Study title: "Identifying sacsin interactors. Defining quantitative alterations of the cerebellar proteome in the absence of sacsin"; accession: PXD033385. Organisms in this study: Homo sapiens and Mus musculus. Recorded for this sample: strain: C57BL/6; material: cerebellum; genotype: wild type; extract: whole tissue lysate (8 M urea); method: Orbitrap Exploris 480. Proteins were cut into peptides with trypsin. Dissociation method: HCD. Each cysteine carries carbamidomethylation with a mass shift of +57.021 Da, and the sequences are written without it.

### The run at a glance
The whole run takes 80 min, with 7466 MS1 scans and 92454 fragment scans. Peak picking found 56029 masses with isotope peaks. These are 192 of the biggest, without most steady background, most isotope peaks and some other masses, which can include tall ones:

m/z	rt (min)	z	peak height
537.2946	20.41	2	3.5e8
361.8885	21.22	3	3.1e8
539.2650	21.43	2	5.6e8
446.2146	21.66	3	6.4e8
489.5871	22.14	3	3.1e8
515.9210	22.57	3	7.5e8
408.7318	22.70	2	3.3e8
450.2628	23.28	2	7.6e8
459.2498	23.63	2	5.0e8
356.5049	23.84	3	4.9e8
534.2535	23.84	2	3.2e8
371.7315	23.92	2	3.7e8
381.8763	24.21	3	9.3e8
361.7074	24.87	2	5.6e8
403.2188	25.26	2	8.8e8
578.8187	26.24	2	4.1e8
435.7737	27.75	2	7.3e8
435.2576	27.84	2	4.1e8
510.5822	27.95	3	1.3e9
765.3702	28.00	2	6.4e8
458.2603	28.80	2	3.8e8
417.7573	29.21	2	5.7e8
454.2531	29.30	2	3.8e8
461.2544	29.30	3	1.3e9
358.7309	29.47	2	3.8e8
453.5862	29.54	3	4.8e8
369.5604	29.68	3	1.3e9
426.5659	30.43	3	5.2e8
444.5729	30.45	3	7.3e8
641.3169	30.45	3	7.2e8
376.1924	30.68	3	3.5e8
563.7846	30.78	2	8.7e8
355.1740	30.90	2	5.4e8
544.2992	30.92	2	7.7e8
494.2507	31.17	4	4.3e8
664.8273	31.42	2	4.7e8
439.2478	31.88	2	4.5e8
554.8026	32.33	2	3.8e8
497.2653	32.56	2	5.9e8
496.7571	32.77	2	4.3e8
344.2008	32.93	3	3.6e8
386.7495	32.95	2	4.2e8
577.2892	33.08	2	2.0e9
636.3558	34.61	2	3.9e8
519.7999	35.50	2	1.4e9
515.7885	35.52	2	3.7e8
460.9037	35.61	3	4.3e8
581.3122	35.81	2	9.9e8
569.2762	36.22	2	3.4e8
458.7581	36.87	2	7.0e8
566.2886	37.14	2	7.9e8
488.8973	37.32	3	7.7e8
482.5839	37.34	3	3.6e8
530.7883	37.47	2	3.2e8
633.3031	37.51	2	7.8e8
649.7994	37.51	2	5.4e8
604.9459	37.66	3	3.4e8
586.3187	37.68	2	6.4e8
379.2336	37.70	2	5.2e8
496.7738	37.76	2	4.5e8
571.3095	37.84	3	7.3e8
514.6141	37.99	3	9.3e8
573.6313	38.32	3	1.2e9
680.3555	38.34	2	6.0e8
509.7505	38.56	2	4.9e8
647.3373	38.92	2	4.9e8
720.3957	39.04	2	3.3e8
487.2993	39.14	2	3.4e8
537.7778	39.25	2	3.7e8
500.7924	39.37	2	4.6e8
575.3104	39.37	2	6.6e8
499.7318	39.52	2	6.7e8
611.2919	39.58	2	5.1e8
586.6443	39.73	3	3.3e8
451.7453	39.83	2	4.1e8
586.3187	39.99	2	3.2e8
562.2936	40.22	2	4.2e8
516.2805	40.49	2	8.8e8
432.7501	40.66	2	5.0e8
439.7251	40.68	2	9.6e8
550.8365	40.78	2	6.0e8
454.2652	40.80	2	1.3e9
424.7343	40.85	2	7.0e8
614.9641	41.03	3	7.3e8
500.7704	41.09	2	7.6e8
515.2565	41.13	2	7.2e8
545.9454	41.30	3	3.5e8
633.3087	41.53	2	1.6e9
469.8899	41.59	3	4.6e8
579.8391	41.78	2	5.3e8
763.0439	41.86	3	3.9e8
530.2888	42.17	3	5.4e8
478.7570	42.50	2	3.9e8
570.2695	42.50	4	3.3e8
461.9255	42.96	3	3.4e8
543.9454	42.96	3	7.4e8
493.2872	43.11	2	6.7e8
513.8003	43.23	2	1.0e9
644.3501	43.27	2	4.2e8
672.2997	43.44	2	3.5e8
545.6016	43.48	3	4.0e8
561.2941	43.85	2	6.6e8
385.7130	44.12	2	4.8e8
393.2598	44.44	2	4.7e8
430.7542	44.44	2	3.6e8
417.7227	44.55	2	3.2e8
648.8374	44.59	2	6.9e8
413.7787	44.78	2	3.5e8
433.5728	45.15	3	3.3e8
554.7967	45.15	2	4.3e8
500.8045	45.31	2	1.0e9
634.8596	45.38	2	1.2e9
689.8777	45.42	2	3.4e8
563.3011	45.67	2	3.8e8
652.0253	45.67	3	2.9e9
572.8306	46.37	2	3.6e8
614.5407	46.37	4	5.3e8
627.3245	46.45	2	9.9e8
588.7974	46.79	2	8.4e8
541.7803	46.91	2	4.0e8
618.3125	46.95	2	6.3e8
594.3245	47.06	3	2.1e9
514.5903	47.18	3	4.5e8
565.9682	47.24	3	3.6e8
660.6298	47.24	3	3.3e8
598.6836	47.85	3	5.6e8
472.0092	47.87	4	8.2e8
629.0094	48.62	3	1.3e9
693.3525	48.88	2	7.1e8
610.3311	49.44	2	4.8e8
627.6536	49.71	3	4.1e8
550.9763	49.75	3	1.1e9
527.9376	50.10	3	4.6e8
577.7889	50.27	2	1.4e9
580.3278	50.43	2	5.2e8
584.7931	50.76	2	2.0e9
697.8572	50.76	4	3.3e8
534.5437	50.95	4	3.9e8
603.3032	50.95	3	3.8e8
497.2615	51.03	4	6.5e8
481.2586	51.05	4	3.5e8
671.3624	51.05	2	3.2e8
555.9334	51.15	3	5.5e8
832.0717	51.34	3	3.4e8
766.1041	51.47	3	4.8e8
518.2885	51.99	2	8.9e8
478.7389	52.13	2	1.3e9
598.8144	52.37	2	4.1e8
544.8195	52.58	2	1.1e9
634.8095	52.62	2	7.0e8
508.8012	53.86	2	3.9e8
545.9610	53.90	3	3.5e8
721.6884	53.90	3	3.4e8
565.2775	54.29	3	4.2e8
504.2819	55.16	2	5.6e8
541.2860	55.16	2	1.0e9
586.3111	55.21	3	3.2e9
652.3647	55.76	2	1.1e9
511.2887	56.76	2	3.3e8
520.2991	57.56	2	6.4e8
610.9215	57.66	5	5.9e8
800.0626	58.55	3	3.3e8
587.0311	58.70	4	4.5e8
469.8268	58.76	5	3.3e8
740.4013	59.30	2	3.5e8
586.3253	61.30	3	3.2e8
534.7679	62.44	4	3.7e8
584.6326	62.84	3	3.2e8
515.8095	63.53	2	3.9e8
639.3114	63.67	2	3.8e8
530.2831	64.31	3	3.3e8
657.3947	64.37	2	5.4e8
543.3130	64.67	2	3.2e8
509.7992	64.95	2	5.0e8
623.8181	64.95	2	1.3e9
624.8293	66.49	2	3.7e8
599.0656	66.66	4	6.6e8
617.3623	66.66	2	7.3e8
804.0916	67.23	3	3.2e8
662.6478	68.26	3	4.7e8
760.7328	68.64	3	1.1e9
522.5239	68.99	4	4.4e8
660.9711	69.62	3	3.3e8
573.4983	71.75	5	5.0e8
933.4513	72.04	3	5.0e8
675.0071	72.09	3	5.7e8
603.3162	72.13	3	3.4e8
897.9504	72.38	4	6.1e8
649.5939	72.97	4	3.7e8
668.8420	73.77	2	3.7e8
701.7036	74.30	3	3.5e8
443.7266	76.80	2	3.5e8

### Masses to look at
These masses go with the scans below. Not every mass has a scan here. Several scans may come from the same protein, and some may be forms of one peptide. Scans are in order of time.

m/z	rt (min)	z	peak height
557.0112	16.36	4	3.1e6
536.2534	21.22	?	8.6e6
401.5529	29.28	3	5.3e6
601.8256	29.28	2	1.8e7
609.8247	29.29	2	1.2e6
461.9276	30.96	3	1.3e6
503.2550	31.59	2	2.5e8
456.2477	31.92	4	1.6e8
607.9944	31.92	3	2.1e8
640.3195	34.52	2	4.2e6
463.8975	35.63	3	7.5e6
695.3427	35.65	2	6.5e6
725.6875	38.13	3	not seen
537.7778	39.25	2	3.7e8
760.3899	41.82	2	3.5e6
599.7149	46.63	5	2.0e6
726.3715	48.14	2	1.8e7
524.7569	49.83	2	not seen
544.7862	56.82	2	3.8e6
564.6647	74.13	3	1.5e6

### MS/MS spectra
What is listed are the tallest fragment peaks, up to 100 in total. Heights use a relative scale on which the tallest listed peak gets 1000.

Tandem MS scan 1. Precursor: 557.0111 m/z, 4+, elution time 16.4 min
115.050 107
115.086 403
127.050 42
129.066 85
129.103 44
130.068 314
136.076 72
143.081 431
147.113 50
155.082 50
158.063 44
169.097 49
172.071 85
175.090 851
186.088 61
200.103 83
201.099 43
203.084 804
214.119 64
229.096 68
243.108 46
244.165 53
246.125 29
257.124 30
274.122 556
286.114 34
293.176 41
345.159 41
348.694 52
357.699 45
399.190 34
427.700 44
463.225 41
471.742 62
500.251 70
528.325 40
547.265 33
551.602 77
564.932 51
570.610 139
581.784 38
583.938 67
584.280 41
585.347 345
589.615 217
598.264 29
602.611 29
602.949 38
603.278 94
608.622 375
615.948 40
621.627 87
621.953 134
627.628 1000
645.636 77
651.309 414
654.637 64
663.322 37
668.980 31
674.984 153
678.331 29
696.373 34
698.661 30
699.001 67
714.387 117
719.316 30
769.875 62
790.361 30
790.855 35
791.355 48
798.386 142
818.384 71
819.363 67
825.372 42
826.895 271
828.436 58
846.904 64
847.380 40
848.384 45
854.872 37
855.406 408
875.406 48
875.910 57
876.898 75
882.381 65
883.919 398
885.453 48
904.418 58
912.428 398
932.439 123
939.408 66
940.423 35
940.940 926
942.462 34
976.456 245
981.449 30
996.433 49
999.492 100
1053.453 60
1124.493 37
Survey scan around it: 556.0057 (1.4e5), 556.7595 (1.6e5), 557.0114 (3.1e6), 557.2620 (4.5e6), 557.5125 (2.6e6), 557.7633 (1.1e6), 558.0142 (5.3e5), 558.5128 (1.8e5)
Assigned peaks: 147.113 is y1 +K | 244.165 is y2 +P | 528.325 is y5 +GRA | 585.347 is y6 +G | 293.176 is y6(2+) | 714.387 is y7 +E | 357.699 is y7(2+) | 828.436 is y8 +N | 885.453 is y9 +G | 471.742 is y10(2+) +G | 999.492 is y11 +G | 500.251 is y11(2+) | 581.784 is y12(2+) +Y | 663.322 is y13(2+) +Y | 769.875 is y15(2+) +GR | 798.386 is y16(2+) +G | 826.895 is y17(2+) +G | 551.602 is y17(3+) | 855.406 is y18(2+) +G | 570.610 is y18(3+) | 883.919 is y19(2+) +G | 589.615 is y19(3+) | 912.428 is y20(2+) +G | 608.622 is y20(3+) | 940.940 is y21(2+) +G | 627.628 is y21(3+) | 976.456 is y22(2+) +A | 651.309 is y22(3+) | 674.984 is y23(3+) +A | 698.661 is y24(3+) +A | 203.084 is b2 +MA | 274.122 is b3 +A | 345.159 is b4 +A | 129.103 is y1-18 | 696.373 is y7-18 | 348.694 is y7-18(2+) | 463.225 is y10-17(2+) | 818.384 is y17-17(2+) | 846.904 is y18-17(2+) | 875.406 is y19-17(2+) | 175.090 is a2 | 246.125 is a3 | 115.050 is int GG | 115.086 is int AA-28 | 129.066 is int AG | 143.081 is int AA | 169.097 is int AP | 172.071 is int GN | 186.088 is int AGG | 200.103 is int AAG | 214.119 is int AAA | 243.108 is int AGGG | 257.124 is int AAGG | 286.114 is int GGGN | 136.076 is immonium Y | 699.001 is y24(3+) iso1 | 875.910 is y19-17(2+) iso1
Peptide matches:
* MAAAGGGGGGGRYYGGGNEGGRAPK 0.99

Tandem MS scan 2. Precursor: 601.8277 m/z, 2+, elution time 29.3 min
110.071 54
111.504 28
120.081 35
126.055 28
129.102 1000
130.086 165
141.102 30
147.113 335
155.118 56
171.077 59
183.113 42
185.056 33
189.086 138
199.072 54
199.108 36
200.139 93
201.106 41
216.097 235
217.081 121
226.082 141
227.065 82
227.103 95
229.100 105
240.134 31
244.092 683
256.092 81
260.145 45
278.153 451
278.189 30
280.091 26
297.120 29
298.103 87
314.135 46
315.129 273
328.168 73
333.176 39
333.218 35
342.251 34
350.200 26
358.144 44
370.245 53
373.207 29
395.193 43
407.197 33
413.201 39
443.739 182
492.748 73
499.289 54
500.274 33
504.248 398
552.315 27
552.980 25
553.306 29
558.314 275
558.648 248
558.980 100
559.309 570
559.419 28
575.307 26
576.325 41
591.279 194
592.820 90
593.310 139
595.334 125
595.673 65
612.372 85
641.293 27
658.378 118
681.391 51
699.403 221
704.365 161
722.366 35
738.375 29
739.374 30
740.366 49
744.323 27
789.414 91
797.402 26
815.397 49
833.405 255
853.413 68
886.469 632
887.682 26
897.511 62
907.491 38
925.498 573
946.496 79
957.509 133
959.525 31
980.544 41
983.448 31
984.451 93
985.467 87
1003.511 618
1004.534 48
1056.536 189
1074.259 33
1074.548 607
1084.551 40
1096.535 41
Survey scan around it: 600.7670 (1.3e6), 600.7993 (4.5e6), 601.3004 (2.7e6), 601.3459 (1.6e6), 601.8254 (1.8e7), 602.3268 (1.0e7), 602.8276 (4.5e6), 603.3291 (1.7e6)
Assigned peaks: 147.113 is y1 +K | 278.153 is y2 +M | 407.197 is y3 +E | 504.248 is y4 +P | 591.279 is y5 +S | 704.365 is y6 +L | 833.405 is y7 +E | 946.496 is y8 +L | 1003.511 is y9 +G | 1074.548 is y10 +A | 200.139 is b2 +KA | 370.245 is b4 +GL | 499.289 is b5 +E | 612.372 is b6 +L | 699.403 is b7 +S | 925.498 is b9 +PE | 1056.536 is b10 +M | 129.102 is y1-18 | 130.086 is y1-17 | 260.145 is y2-18 | 815.397 is y7-18 | 183.113 is b2-17 | 240.134 is b3-17 | 681.391 is b7-18 | 907.491 is b9-18 | 342.251 is a4 | 592.820 is parent-18(2+) | 593.310 is parent-17(2+) | 199.108 is int PE-28 | 227.103 is int PE | 314.135 is int SPE | 358.144 is int PEM
Peptide matches:
* KAGLELSPEMK 0.99
Another precursor seems to contribute: NEAPMVPESVK [z=2] - 244.092 is b2 | 315.129 is b3 | 559.309 is y5 | 658.378 is y6 | 789.414 is y7 | 886.469 is y8 | 957.509 is y9

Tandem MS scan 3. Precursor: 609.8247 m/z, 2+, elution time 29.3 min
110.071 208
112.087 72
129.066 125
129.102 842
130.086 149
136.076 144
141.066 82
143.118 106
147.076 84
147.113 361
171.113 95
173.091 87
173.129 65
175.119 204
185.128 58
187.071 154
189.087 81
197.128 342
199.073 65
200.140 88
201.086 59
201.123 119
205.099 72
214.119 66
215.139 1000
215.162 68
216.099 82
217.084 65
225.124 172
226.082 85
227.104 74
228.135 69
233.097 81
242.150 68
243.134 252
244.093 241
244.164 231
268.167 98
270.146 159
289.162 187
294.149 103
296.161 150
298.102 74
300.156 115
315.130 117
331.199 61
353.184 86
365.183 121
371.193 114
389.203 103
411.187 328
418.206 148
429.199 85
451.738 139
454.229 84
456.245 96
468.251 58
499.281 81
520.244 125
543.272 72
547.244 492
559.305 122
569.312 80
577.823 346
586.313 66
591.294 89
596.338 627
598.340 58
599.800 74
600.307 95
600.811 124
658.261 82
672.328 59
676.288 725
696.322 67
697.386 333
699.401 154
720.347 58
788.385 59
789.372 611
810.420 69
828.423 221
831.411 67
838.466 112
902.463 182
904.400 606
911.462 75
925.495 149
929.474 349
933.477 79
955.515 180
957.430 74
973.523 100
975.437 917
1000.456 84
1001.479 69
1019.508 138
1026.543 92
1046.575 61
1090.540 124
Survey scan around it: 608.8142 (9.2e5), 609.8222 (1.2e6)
Against scan 2, the neutral mass is about 15.99 Da heavier. The peaks in common include scan 2's b2, b5, b7, b9 and y1. Shifted by that mass: that scan's y2 to 294.149, y4 to 520.244, y6 to 720.347, y9 to 1019.508, y10 to 1090.540.
Assigned peaks: 147.113 is y1 +K | 294.149 is y2 +M[Oxidation] | 520.244 is y4 +PE | 720.347 is y6 +LS | 1019.508 is y9 +GLE | 1090.540 is y10 +A | 200.140 is b2 +KA | 499.281 is b5 +GLE | 699.401 is b7 +LS | 925.495 is b9 +PE | 129.102 is y1-18 | 130.086 is y1-17 | 456.245 is y4-64 | 543.272 is y5-64 | 1001.479 is y9-18 | 1026.543 is y10-64 | 577.823 is parent-64(2+) | 600.811 is parent-18(2+)
Peptide matches:
* KAGLELSPEM[Oxidation]K 0.90

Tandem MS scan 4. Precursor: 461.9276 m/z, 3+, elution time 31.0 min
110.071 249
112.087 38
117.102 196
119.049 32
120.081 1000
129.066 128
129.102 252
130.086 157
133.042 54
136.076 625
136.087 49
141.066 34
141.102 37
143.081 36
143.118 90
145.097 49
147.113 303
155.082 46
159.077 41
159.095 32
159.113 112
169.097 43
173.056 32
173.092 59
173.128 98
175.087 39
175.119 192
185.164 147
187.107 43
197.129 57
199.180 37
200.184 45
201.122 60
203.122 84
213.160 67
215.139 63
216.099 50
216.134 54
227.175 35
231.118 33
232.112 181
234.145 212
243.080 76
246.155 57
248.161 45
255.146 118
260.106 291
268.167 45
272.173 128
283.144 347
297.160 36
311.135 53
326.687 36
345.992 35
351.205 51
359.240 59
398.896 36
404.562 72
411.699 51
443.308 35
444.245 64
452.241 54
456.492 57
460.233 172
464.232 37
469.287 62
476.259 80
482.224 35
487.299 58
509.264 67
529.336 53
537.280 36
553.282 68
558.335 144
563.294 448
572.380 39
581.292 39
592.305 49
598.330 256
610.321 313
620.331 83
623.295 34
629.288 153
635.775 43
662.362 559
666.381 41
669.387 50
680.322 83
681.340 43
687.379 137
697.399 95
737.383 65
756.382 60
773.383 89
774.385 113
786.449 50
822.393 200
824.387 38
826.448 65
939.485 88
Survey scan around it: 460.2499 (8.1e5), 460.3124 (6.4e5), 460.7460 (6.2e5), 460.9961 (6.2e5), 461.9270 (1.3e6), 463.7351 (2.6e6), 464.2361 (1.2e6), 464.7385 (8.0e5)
Assigned peaks: 175.119 is y1 +R | 246.155 is y2 +A | 359.240 is y3 +L | 487.299 is y4 +Q | 558.335 is y5 +A | 687.379 is y6 +E | 786.449 is y7 +V | 469.287 is b4 | 598.330 is b5 +E | 697.399 is b6 +V | 826.448 is b7 +E | 112.087 is immonium R-17
Peptide matches:
* RIQAEVEAQLAR 0.90

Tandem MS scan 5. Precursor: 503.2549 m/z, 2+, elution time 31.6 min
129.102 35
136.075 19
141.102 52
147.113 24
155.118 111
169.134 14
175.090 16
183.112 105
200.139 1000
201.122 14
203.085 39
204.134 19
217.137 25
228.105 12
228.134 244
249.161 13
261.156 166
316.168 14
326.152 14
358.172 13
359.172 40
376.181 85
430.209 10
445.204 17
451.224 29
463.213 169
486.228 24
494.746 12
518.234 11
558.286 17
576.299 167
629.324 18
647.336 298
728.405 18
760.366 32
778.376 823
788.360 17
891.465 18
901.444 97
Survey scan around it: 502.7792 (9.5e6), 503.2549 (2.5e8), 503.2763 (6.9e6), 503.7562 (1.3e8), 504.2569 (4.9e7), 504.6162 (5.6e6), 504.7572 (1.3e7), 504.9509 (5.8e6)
Assigned peaks: 147.113 is y1 +K | 204.134 is y2 +G | 261.156 is y3 +G | 376.181 is y4 +D | 463.213 is y5 +S | 576.299 is y6 +L | 647.336 is y7 +A | 778.376 is y8 +M | 891.465 is y9 +I | 228.134 is b2 +NI | 359.172 is b3 +M | 430.209 is b4 +A | 129.102 is y1-18 | 358.172 is y4-18 | 445.204 is y5-18 | 558.286 is y6-18 | 629.324 is y7-18 | 760.366 is y8-18 | 200.139 is a2 | 494.746 is parent-17(2+) | 175.090 is int MA-28 | 183.112 is int LS-18 | 201.122 is int LS | 203.085 is int MA | 316.168 is int IMA
Peptide matches:
* NIMALSDGGK 0.99

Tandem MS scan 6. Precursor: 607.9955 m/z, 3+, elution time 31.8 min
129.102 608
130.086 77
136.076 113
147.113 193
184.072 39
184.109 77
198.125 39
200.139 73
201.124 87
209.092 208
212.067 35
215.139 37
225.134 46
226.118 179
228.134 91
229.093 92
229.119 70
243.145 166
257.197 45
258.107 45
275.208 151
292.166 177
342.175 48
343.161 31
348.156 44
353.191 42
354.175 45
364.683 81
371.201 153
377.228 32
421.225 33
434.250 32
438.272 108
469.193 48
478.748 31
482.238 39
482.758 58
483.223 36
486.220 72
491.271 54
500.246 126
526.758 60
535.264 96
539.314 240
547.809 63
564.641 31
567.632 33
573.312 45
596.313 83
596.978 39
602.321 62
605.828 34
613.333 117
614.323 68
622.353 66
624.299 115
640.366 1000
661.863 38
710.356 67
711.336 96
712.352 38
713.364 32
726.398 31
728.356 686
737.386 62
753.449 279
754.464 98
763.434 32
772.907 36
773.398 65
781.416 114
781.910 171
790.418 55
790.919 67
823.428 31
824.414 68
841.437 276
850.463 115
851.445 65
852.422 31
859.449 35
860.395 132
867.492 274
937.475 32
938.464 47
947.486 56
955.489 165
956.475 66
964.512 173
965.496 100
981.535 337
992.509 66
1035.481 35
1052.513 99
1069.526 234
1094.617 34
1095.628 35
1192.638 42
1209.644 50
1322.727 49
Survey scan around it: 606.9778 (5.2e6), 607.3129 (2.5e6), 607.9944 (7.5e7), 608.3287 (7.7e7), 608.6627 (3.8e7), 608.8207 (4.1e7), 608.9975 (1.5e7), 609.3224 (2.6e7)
Assigned peaks: 147.113 is y1 +K | 275.208 is y2 +K | 438.272 is y3 +Y | 539.314 is y4 +T | 640.366 is y5 +T | 753.449 is y6 +I | 377.228 is y6(2+) | 867.492 is y7 +N | 434.250 is y7(2+) | 981.535 is y8 +N | 491.271 is y8(2+) | 1094.617 is y9 +I | 547.809 is y9(2+) | 1209.644 is y10 +D | 1322.727 is y11 +L | 661.863 is y11(2+) | 726.398 is y12(2+) +E | 790.418 is y13(2+) +Q | 243.145 is b2 +NK | 371.201 is b3 +Q | 500.246 is b4 +E | 613.333 is b5 +L | 728.356 is b6 +D | 364.683 is b6(2+) | 841.437 is b7 +I | 421.225 is b7(2+) | 955.489 is b8 +N | 1069.526 is b9 +N | 535.264 is b9(2+) | 129.102 is y1-18 | 130.086 is y1-17 | 257.197 is y2-18 | 622.353 is y5-18 | 850.463 is y7-17 | 964.512 is y8-17 | 482.758 is y8-17(2+) | 781.416 is y13-18(2+) | 781.910 is y13-17(2+) | 225.134 is b2-18 | 226.118 is b2-17 | 353.191 is b3-18 | 354.175 is b3-17 | 482.238 is b4-18 | 483.223 is b4-17 | 711.336 is b6-17 | 823.428 is b7-18 | 824.414 is b7-17 | 937.475 is b8-18 | 938.464 is b8-17 | 526.758 is b9-17(2+) | 602.321 is parent-17(3+) | 200.139 is int IN-28 | 201.124 is int LD-28 | 215.139 is int IT | 228.134 is int IN | 229.093 is int NN | 229.119 is int LD | 258.107 is int QE | 292.166 is int YK | 342.175 is int INN | 343.161 is int DIN | 486.220 is int QELD | 136.076 is immonium Y | 790.919 is y13(2+) iso1 | 1095.628 is y9 iso1
Peptide matches:
* NKQELDINNITTYKK 0.99

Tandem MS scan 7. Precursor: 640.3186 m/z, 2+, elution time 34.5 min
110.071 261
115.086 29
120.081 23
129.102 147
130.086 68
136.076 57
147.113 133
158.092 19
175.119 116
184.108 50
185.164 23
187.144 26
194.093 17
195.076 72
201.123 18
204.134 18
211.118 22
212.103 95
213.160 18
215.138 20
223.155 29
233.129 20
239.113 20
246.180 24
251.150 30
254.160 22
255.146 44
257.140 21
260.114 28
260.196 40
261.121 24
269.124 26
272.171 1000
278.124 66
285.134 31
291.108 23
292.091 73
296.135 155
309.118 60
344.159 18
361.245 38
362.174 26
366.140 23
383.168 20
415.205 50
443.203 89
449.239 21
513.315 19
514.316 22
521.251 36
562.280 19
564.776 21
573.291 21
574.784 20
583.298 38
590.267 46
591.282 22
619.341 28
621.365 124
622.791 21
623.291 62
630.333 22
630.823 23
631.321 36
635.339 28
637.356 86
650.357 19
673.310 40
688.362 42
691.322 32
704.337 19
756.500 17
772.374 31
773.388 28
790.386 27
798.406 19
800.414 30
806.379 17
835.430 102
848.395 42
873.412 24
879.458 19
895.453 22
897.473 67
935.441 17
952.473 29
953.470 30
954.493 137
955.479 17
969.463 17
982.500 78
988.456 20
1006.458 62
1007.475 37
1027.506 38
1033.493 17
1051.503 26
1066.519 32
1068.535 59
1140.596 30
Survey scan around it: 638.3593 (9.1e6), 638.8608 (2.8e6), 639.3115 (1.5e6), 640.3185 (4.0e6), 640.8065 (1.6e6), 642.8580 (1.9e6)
Assigned peaks: 147.113 is y1 +K | 260.196 is y2 +L | 361.245 is y3 +T | 637.356 is y5 +P[Oxidation]Y | 800.414 is y6 +Y | 897.473 is y7 +P | 449.239 is y7(2+) | 954.493 is y8 +G | 1068.535 is y9 +N | 583.298 is y10(2+) +P | 212.103 is b2 +NP | 383.168 is b4 +NG | 129.102 is y1-18 | 130.086 is y1-17 | 619.341 is y5-18 | 879.458 is y7-18 | 1051.503 is y9-17 | 574.784 is y10-17(2+) | 194.093 is b2-18 | 195.076 is b2-17 | 309.118 is b3-17 | 366.140 is b4-17 | 184.108 is a2 | 269.124 is int PNG | 136.076 is immonium Y
Peptide matches:
* NPNGPYP[Oxidation]YTLK 0.70

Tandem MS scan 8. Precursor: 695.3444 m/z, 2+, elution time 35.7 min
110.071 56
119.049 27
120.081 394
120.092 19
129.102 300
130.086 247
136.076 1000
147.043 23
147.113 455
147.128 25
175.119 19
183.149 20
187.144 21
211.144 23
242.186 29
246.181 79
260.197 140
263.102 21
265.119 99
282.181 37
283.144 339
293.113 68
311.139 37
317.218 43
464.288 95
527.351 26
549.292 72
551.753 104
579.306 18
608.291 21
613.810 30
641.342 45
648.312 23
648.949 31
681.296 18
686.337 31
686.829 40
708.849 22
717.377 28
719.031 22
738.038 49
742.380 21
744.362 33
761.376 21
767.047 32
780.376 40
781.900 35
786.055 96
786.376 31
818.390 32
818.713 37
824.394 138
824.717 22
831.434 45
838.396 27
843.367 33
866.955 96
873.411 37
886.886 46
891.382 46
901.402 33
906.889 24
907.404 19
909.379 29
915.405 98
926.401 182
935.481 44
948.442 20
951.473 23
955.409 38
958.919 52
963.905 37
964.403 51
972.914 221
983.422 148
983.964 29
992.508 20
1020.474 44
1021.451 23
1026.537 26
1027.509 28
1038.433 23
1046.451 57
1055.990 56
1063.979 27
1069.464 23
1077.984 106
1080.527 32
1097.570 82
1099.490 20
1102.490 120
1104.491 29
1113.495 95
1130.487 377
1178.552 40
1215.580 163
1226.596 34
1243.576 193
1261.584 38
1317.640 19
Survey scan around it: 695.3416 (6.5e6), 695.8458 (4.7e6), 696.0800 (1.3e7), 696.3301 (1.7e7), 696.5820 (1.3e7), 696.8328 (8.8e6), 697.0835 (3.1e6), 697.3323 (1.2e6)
Assigned peaks: 147.113 is y1 +K | 260.197 is y2 +L | 464.288 is y4 +GF | 579.306 is y5 +D | 742.380 is y6 +Y | 1026.537 is y8 +QR | 1097.570 is y9 +A | 549.292 is y9(2+) | 613.810 is y10(2+) +E | 293.113 is b2 +YE | 648.312 is b5 +AQR | 926.401 is b7 +YD | 983.422 is b8 +G | 1130.487 is b9 +F | 1243.576 is b10 +L | 129.102 is y1-18 | 130.086 is y1-17 | 242.186 is y2-18 | 909.379 is b7-17 | 265.119 is a2 | 1102.490 is a9 | 1215.580 is a10 | 686.337 is parent-18(2+) | 686.829 is parent-17(2+) | 120.081 is immonium F | 136.076 is immonium Y
Peptide matches:
* YEAQRYDGFLK 0.99

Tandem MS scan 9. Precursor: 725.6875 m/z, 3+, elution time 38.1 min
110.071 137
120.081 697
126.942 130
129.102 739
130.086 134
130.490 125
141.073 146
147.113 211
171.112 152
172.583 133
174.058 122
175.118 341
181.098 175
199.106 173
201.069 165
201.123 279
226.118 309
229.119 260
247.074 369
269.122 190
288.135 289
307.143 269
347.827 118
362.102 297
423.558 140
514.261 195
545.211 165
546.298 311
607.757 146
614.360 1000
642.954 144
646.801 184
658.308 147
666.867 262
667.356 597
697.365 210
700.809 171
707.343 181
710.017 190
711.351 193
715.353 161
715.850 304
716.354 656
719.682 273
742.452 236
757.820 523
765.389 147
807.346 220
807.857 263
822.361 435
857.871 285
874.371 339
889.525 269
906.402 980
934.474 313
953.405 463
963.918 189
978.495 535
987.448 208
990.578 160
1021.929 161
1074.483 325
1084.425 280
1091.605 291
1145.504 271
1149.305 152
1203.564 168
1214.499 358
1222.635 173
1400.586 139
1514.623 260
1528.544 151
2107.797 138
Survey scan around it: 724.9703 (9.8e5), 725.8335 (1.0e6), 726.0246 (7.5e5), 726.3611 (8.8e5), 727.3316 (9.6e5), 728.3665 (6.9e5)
Assigned peaks: 175.118 is y1 +R | 614.360 is y6 | 742.452 is y7 +K | 889.525 is y8 +F | 990.578 is y9 +T | 1091.605 is y10 +T | 822.361 is b8 | 953.405 is b9 +M | 1084.425 is b10 +M | 719.682 is parent-18(3+) | 120.081 is immonium F
Peptide matches:
* RSSSSSTEMMTTFKPALSAR 0.90

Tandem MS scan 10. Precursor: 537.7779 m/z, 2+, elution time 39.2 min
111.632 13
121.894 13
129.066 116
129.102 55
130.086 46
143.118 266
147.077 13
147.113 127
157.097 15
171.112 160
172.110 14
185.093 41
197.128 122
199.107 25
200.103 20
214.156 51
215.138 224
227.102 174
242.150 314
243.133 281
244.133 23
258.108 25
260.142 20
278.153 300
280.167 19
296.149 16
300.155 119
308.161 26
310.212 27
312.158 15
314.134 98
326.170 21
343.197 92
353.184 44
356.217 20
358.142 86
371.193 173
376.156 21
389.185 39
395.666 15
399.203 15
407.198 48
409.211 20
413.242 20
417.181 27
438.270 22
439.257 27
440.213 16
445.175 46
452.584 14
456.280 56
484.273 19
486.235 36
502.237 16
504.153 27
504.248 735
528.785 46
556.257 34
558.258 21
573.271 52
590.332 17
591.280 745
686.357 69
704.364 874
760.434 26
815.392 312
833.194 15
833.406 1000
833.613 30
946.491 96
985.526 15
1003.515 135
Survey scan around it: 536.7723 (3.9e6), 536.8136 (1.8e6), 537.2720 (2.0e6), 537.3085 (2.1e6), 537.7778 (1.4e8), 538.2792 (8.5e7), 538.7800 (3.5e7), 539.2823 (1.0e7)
Relative to scan 2, this peptide measures about 128.10 Da lighter. The peaks in common include scan 2's y2, y3, y4, y5, y6, y7, y8 and y9. Shifted by that mass: that scan's b4 to 242.150 (b3 here), b5 to 371.193 (b4 here), b6 to 484.273 (b5 here).
Assigned peaks: 147.113 is y1 +K | 278.153 is y2 +M | 407.198 is y3 +E | 504.248 is y4 +P | 591.280 is y5 +S | 704.364 is y6 +L | 833.406 is y7 +E | 946.491 is y8 +L | 1003.515 is y9 +G | 129.066 is b2 +AG | 242.150 is b3 +L | 371.193 is b4 +E | 484.273 is b5 +L | 129.102 is y1-18 | 130.086 is y1-17 | 260.142 is y2-18 | 389.185 is y3-18 | 486.235 is y4-18 | 573.271 is y5-18 | 686.357 is y6-18 | 815.392 is y7-18 | 353.184 is b4-18 | 214.156 is a3 | 343.197 is a4 | 456.280 is a5 | 143.118 is int GL-28 | 157.097 is int SP-28 | 171.112 is int GL | 185.093 is int SP | 199.107 is int PE-28 | 215.138 is int LE-28 | 227.102 is int PE | 243.133 is int LE | 300.155 is int GLE | 314.134 is int SPE | 356.217 is int LEL | 358.142 is int PEM | 413.242 is int GLEL | 445.175 is int SPEM
Peptide matches:
* AGLELSPEMK 0.99

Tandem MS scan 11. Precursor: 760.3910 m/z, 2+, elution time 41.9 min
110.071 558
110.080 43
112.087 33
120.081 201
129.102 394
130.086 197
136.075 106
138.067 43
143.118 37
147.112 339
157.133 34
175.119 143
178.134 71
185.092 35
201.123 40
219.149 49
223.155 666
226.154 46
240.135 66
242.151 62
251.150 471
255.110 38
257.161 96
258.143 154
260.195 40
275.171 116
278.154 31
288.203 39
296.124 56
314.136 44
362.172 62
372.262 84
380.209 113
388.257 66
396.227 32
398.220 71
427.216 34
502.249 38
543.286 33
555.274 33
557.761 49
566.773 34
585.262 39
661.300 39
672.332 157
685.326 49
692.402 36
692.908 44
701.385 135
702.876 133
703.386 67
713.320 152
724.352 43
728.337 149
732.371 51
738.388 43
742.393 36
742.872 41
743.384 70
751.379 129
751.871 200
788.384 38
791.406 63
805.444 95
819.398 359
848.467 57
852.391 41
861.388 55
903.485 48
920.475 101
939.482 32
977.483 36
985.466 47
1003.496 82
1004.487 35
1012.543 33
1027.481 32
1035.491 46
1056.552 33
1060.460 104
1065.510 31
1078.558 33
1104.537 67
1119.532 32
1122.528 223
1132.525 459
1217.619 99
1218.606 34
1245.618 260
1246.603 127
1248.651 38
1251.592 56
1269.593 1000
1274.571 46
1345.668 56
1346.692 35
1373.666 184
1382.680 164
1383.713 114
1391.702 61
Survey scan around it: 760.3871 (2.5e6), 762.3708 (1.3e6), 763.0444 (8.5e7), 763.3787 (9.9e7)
Assigned peaks: 147.112 is y1 +K | 275.171 is y2 +Q | 388.257 is y3 +L | 701.385 is y6 +PSE | 848.467 is y7 +F | 977.483 is y8 +E | 1078.558 is y9 +T | 1248.651 is y11 +GL | 702.876 is y12(2+) +R | 543.286 is b5 | 672.332 is b6 +E | 819.398 is b7 +F | 1003.496 is b9 +PS | 502.249 is b9(2+) | 1132.525 is b10 +E | 566.773 is b10(2+) | 1245.618 is b11 +L | 1373.666 is b12 +Q | 129.102 is y1-18 | 130.086 is y1-17 | 257.161 is y2-18 | 258.143 is y2-17 | 255.110 is b2-17 | 985.466 is b9-18 | 557.761 is b10-18(2+) | 791.406 is a7 | 1104.537 is a10 | 1217.619 is a11 | 1345.668 is a12 | 751.379 is parent-18(2+) | 751.871 is parent-17(2+) | 296.124 is int PSE-18 | 314.136 is int PSE | 427.216 is int PSEL | 555.274 is int PSELQ | 112.087 is immonium R-17 | 120.081 is immonium F
Peptide matches:
* DRGLTEFPSELQK 0.99

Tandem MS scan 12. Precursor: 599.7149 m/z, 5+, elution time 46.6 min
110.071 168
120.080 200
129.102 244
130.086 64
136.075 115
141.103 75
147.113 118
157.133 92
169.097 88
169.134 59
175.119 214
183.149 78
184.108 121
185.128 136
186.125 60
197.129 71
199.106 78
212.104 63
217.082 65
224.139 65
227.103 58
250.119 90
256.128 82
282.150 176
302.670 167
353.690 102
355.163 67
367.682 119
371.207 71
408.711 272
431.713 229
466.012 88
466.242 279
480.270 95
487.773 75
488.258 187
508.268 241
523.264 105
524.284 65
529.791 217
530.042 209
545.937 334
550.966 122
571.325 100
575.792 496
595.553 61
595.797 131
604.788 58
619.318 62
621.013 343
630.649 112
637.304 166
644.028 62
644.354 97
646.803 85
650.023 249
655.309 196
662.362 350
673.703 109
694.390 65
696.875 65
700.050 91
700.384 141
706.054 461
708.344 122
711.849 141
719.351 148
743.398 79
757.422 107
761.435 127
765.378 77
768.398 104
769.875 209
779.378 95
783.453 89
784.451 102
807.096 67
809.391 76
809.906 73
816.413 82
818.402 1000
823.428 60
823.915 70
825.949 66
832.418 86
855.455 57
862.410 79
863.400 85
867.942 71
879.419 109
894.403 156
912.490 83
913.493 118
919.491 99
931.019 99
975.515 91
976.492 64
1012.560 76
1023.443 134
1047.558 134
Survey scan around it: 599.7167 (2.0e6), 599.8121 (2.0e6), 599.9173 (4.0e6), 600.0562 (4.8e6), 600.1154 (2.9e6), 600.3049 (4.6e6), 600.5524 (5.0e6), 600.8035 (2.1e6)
Assigned peaks: 175.119 is y1 +R | 302.670 is y5(2+) | 719.351 is y6 +D | 816.413 is y7 +P | 408.711 is y7(2+) | 757.422 is y13(2+) | 825.949 is y14(2+) +H | 550.966 is y14(3+) | 931.019 is y16(2+) +PL | 621.013 is y16(3+) | 650.023 is y17(3+) +S | 673.703 is y18(3+) +A | 706.054 is y19(3+) +P | 807.096 is y22(3+) +SSE | 212.104 is b2 +NP | 879.419 is b9 | 184.108 is a2 | 256.128 is int PAS | 355.163 is int PDAA | 110.071 is immonium H
Peptide matches:
* NPPGPISSEPASPLHTIVIRDPDAAMRR 0.90

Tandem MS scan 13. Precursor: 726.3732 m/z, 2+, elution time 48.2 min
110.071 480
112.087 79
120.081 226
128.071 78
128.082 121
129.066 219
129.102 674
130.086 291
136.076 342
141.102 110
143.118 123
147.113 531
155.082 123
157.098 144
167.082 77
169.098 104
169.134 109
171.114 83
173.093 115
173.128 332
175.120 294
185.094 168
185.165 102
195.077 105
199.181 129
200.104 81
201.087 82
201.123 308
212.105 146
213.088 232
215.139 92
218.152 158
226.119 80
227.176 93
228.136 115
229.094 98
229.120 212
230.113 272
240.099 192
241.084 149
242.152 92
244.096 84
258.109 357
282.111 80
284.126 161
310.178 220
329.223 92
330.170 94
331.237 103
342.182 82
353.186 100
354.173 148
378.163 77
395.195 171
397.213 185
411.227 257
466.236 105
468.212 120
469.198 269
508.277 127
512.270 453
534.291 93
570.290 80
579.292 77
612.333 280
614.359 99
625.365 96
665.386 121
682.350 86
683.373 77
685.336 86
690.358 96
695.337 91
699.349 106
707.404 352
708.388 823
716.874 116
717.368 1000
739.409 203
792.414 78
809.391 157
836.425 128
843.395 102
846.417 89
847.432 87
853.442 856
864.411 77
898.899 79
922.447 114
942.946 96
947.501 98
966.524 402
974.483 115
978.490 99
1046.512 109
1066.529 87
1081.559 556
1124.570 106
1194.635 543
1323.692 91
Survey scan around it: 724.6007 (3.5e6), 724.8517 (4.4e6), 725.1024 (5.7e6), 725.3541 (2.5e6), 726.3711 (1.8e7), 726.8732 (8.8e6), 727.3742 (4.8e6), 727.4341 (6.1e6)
Assigned peaks: 147.113 is y1 +K | 310.178 is y2 +Y | 411.227 is y3 +T | 512.270 is y4 +T | 625.365 is y5 +I | 739.409 is y6 +N | 853.442 is y7 +N | 966.524 is y8 +I | 1081.559 is y9 +D | 1194.635 is y10 +L | 1323.692 is y11 +E | 258.109 is b2 +QE | 129.102 is y1-18 | 130.086 is y1-17 | 836.425 is y7-17 | 240.099 is b2-18 | 241.084 is b2-17 | 353.186 is b3-18 | 468.212 is b4-18 | 469.198 is b4-17 | 695.337 is b6-18 | 809.391 is b7-18 | 922.447 is b8-18 | 1124.570 is b10-18 | 230.113 is a2 | 717.368 is parent-18(2+) | 201.123 is int LD-28 | 215.139 is int IT | 228.136 is int IN | 229.094 is int NN | 229.120 is int LD | 136.076 is immonium Y
Peptide matches:
* QELDINNITTYK 0.99

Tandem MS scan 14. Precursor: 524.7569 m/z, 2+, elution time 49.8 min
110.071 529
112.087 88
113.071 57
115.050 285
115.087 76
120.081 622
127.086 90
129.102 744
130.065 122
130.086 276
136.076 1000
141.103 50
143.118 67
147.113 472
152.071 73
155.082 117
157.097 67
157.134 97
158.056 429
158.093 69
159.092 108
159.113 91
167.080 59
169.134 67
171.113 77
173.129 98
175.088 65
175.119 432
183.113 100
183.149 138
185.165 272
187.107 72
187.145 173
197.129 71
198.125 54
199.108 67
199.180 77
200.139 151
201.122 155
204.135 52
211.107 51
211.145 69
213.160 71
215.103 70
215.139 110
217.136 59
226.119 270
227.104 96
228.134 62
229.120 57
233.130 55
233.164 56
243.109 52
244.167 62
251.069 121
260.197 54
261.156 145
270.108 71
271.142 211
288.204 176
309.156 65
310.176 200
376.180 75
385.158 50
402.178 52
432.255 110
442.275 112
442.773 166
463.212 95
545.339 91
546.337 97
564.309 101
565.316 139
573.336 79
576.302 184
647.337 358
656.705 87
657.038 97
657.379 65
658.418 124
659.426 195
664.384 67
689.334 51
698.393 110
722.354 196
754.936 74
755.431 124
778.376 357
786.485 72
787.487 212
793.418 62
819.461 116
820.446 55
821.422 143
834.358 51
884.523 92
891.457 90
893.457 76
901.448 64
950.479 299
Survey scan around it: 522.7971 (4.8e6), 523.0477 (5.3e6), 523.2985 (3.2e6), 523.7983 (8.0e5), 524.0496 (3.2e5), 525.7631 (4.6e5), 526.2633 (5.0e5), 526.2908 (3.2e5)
Against scan 5, the neutral mass is about 43.00 Da heavier. Shared peaks include scan 5's y2, y3, y4, y5, y6, y7, y8 and y9. Shifted by that mass: scan 5's b2 to 271.142, b3 to 402.178.
Assigned peaks: 147.113 is y1 +K | 204.135 is y2 +G | 261.156 is y3 +G | 376.180 is y4 +D | 463.212 is y5 +S | 576.302 is y6 +L | 647.337 is y7 +A | 778.376 is y8 +M | 891.457 is y9 +I | 158.056 is b1 +[Carbamyl]-N | 271.142 is b2 +I | 402.178 is b3 +M | 129.102 is y1-18 | 130.086 is y1-17 | 187.107 is y2-17 | 385.158 is b3-17
Peptide matches:
* [Carbamyl]-NIMALSDGGK 0.90

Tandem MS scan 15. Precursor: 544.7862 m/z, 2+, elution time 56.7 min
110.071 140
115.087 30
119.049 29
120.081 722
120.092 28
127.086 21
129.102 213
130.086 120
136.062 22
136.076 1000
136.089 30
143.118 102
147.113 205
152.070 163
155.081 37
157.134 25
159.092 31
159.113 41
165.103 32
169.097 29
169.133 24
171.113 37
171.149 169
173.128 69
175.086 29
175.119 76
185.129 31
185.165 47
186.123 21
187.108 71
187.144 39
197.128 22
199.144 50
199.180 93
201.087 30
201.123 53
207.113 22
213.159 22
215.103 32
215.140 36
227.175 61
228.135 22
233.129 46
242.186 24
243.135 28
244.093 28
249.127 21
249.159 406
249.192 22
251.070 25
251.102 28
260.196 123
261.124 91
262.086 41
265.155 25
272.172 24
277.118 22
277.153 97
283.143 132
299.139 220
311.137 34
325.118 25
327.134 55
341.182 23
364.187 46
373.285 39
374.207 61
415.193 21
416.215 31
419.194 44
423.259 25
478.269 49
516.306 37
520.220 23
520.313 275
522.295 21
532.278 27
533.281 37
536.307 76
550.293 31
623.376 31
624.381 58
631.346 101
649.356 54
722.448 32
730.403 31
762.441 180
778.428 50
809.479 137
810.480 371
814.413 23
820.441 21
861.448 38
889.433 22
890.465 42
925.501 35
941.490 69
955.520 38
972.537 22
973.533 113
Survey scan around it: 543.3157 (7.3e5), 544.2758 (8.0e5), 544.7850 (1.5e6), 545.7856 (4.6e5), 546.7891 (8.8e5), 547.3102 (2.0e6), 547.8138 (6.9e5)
Assigned peaks: none
Peptide matches: unassigned

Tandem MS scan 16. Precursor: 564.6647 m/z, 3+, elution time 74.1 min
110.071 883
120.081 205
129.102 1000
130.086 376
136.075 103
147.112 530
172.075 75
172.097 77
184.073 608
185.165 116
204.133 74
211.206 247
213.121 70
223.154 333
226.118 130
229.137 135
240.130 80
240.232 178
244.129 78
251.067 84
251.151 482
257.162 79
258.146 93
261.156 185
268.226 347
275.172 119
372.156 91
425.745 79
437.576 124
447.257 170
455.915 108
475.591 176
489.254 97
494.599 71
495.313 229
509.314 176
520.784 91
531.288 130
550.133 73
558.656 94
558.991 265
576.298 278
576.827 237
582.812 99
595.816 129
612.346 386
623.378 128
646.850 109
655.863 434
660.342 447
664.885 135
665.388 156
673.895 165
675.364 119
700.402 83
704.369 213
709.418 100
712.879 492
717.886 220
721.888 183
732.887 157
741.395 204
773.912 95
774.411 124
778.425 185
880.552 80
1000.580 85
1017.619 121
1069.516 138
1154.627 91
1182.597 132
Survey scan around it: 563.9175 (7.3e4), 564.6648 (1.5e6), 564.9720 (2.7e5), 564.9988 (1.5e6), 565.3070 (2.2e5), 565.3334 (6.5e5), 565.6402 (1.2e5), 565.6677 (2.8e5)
Assigned peaks: 147.112 is y1 +K | 275.172 is y2 +Q | 447.257 is y4 +TA | 576.298 is y5 +E | 675.364 is y6 +V | 576.827 is y10(2+) | 612.346 is y11(2+) +A | 655.863 is y12(2+) +S | 437.576 is y12(3+) | 712.879 is y13(2+) +N | 475.591 is y13(3+) | 268.226 is b1 +[Myristoyl]-G | 880.552 is b7 | 1017.619 is b8 +H | 509.314 is b8(2+) | 673.895 is b11(2+) +VET | 709.418 is b12(2+) +A | 129.102 is y1-18 | 130.086 is y1-17 | 257.162 is y2-18 | 258.146 is y2-17 | 646.850 is y12-18(2+) | 704.369 is y13-17(2+) | 1000.580 is b8-17 | 664.885 is b11-18(2+) | 665.388 is b11-17(2+) | 700.402 is b12-18(2+) | 240.232 is a1 | 558.656 is parent-18(3+) | 558.991 is parent-17(3+) | 110.071 is immonium H
Peptide matches:
* [Myristoyl]-GNSALRAHVETAQK 0.85

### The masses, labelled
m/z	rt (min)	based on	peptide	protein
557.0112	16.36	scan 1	MAAAGGGGGGGRYYGGGNEGGRAPK	Hnrnpl
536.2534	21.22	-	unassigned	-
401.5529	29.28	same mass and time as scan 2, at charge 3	KAGLELSPEMK	Calb1
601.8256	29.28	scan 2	KAGLELSPEMK	Calb1
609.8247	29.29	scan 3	KAGLELSPEM[Oxidation]K	Calb1
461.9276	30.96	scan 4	RIQAEVEAQLAR	Myo6
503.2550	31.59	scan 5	NIMALSDGGK	Calb1
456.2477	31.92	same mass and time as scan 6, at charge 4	NKQELDINNITTYKK	Calb1
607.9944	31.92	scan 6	NKQELDINNITTYKK	Calb1
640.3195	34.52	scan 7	NPNGPYP[Oxidation]YTLK (uncertain)	Hnrnpl, if the peptide is right
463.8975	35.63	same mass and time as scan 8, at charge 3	YEAQRYDGFLK	Abcb7
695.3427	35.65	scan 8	YEAQRYDGFLK	Abcb7
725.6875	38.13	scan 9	RSSSSSTEMMTTFKPALSAR	Srgap3
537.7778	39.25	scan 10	AGLELSPEMK	Calb1
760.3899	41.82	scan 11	DRGLTEFPSELQK	Lrrc57
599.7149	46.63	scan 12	NPPGPISSEPASPLHTIVIRDPDAAMRR	Srgap3
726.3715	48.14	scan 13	QELDINNITTYK	Calb1
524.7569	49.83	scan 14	[Carbamyl]-NIMALSDGGK	Calb1
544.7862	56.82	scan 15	unassigned	-
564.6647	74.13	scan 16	[Myristoyl]-GNSALRAHVETAQK	Lrrc57

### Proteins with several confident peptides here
- Scans 2, 3, 5, 6, 10, 13 and 14: 5 peptides of Calbindin (Calb1, P12658). These scans cover residues 49-59 and 222-246 of its 261 residues.
- Scans 9 and 12: 2 peptides of SLIT-ROBO Rho GTPase-activating protein 3 (Srgap3, Q812A2). These scans cover residues 1000-1046 of its 1099 residues.
- Scans 11 and 16: 2 peptides of Leucine-rich repeat-containing protein 57 (Lrrc57, Q9D1G5). These scans cover residues 2-15 and 23-35 of its 239 residues.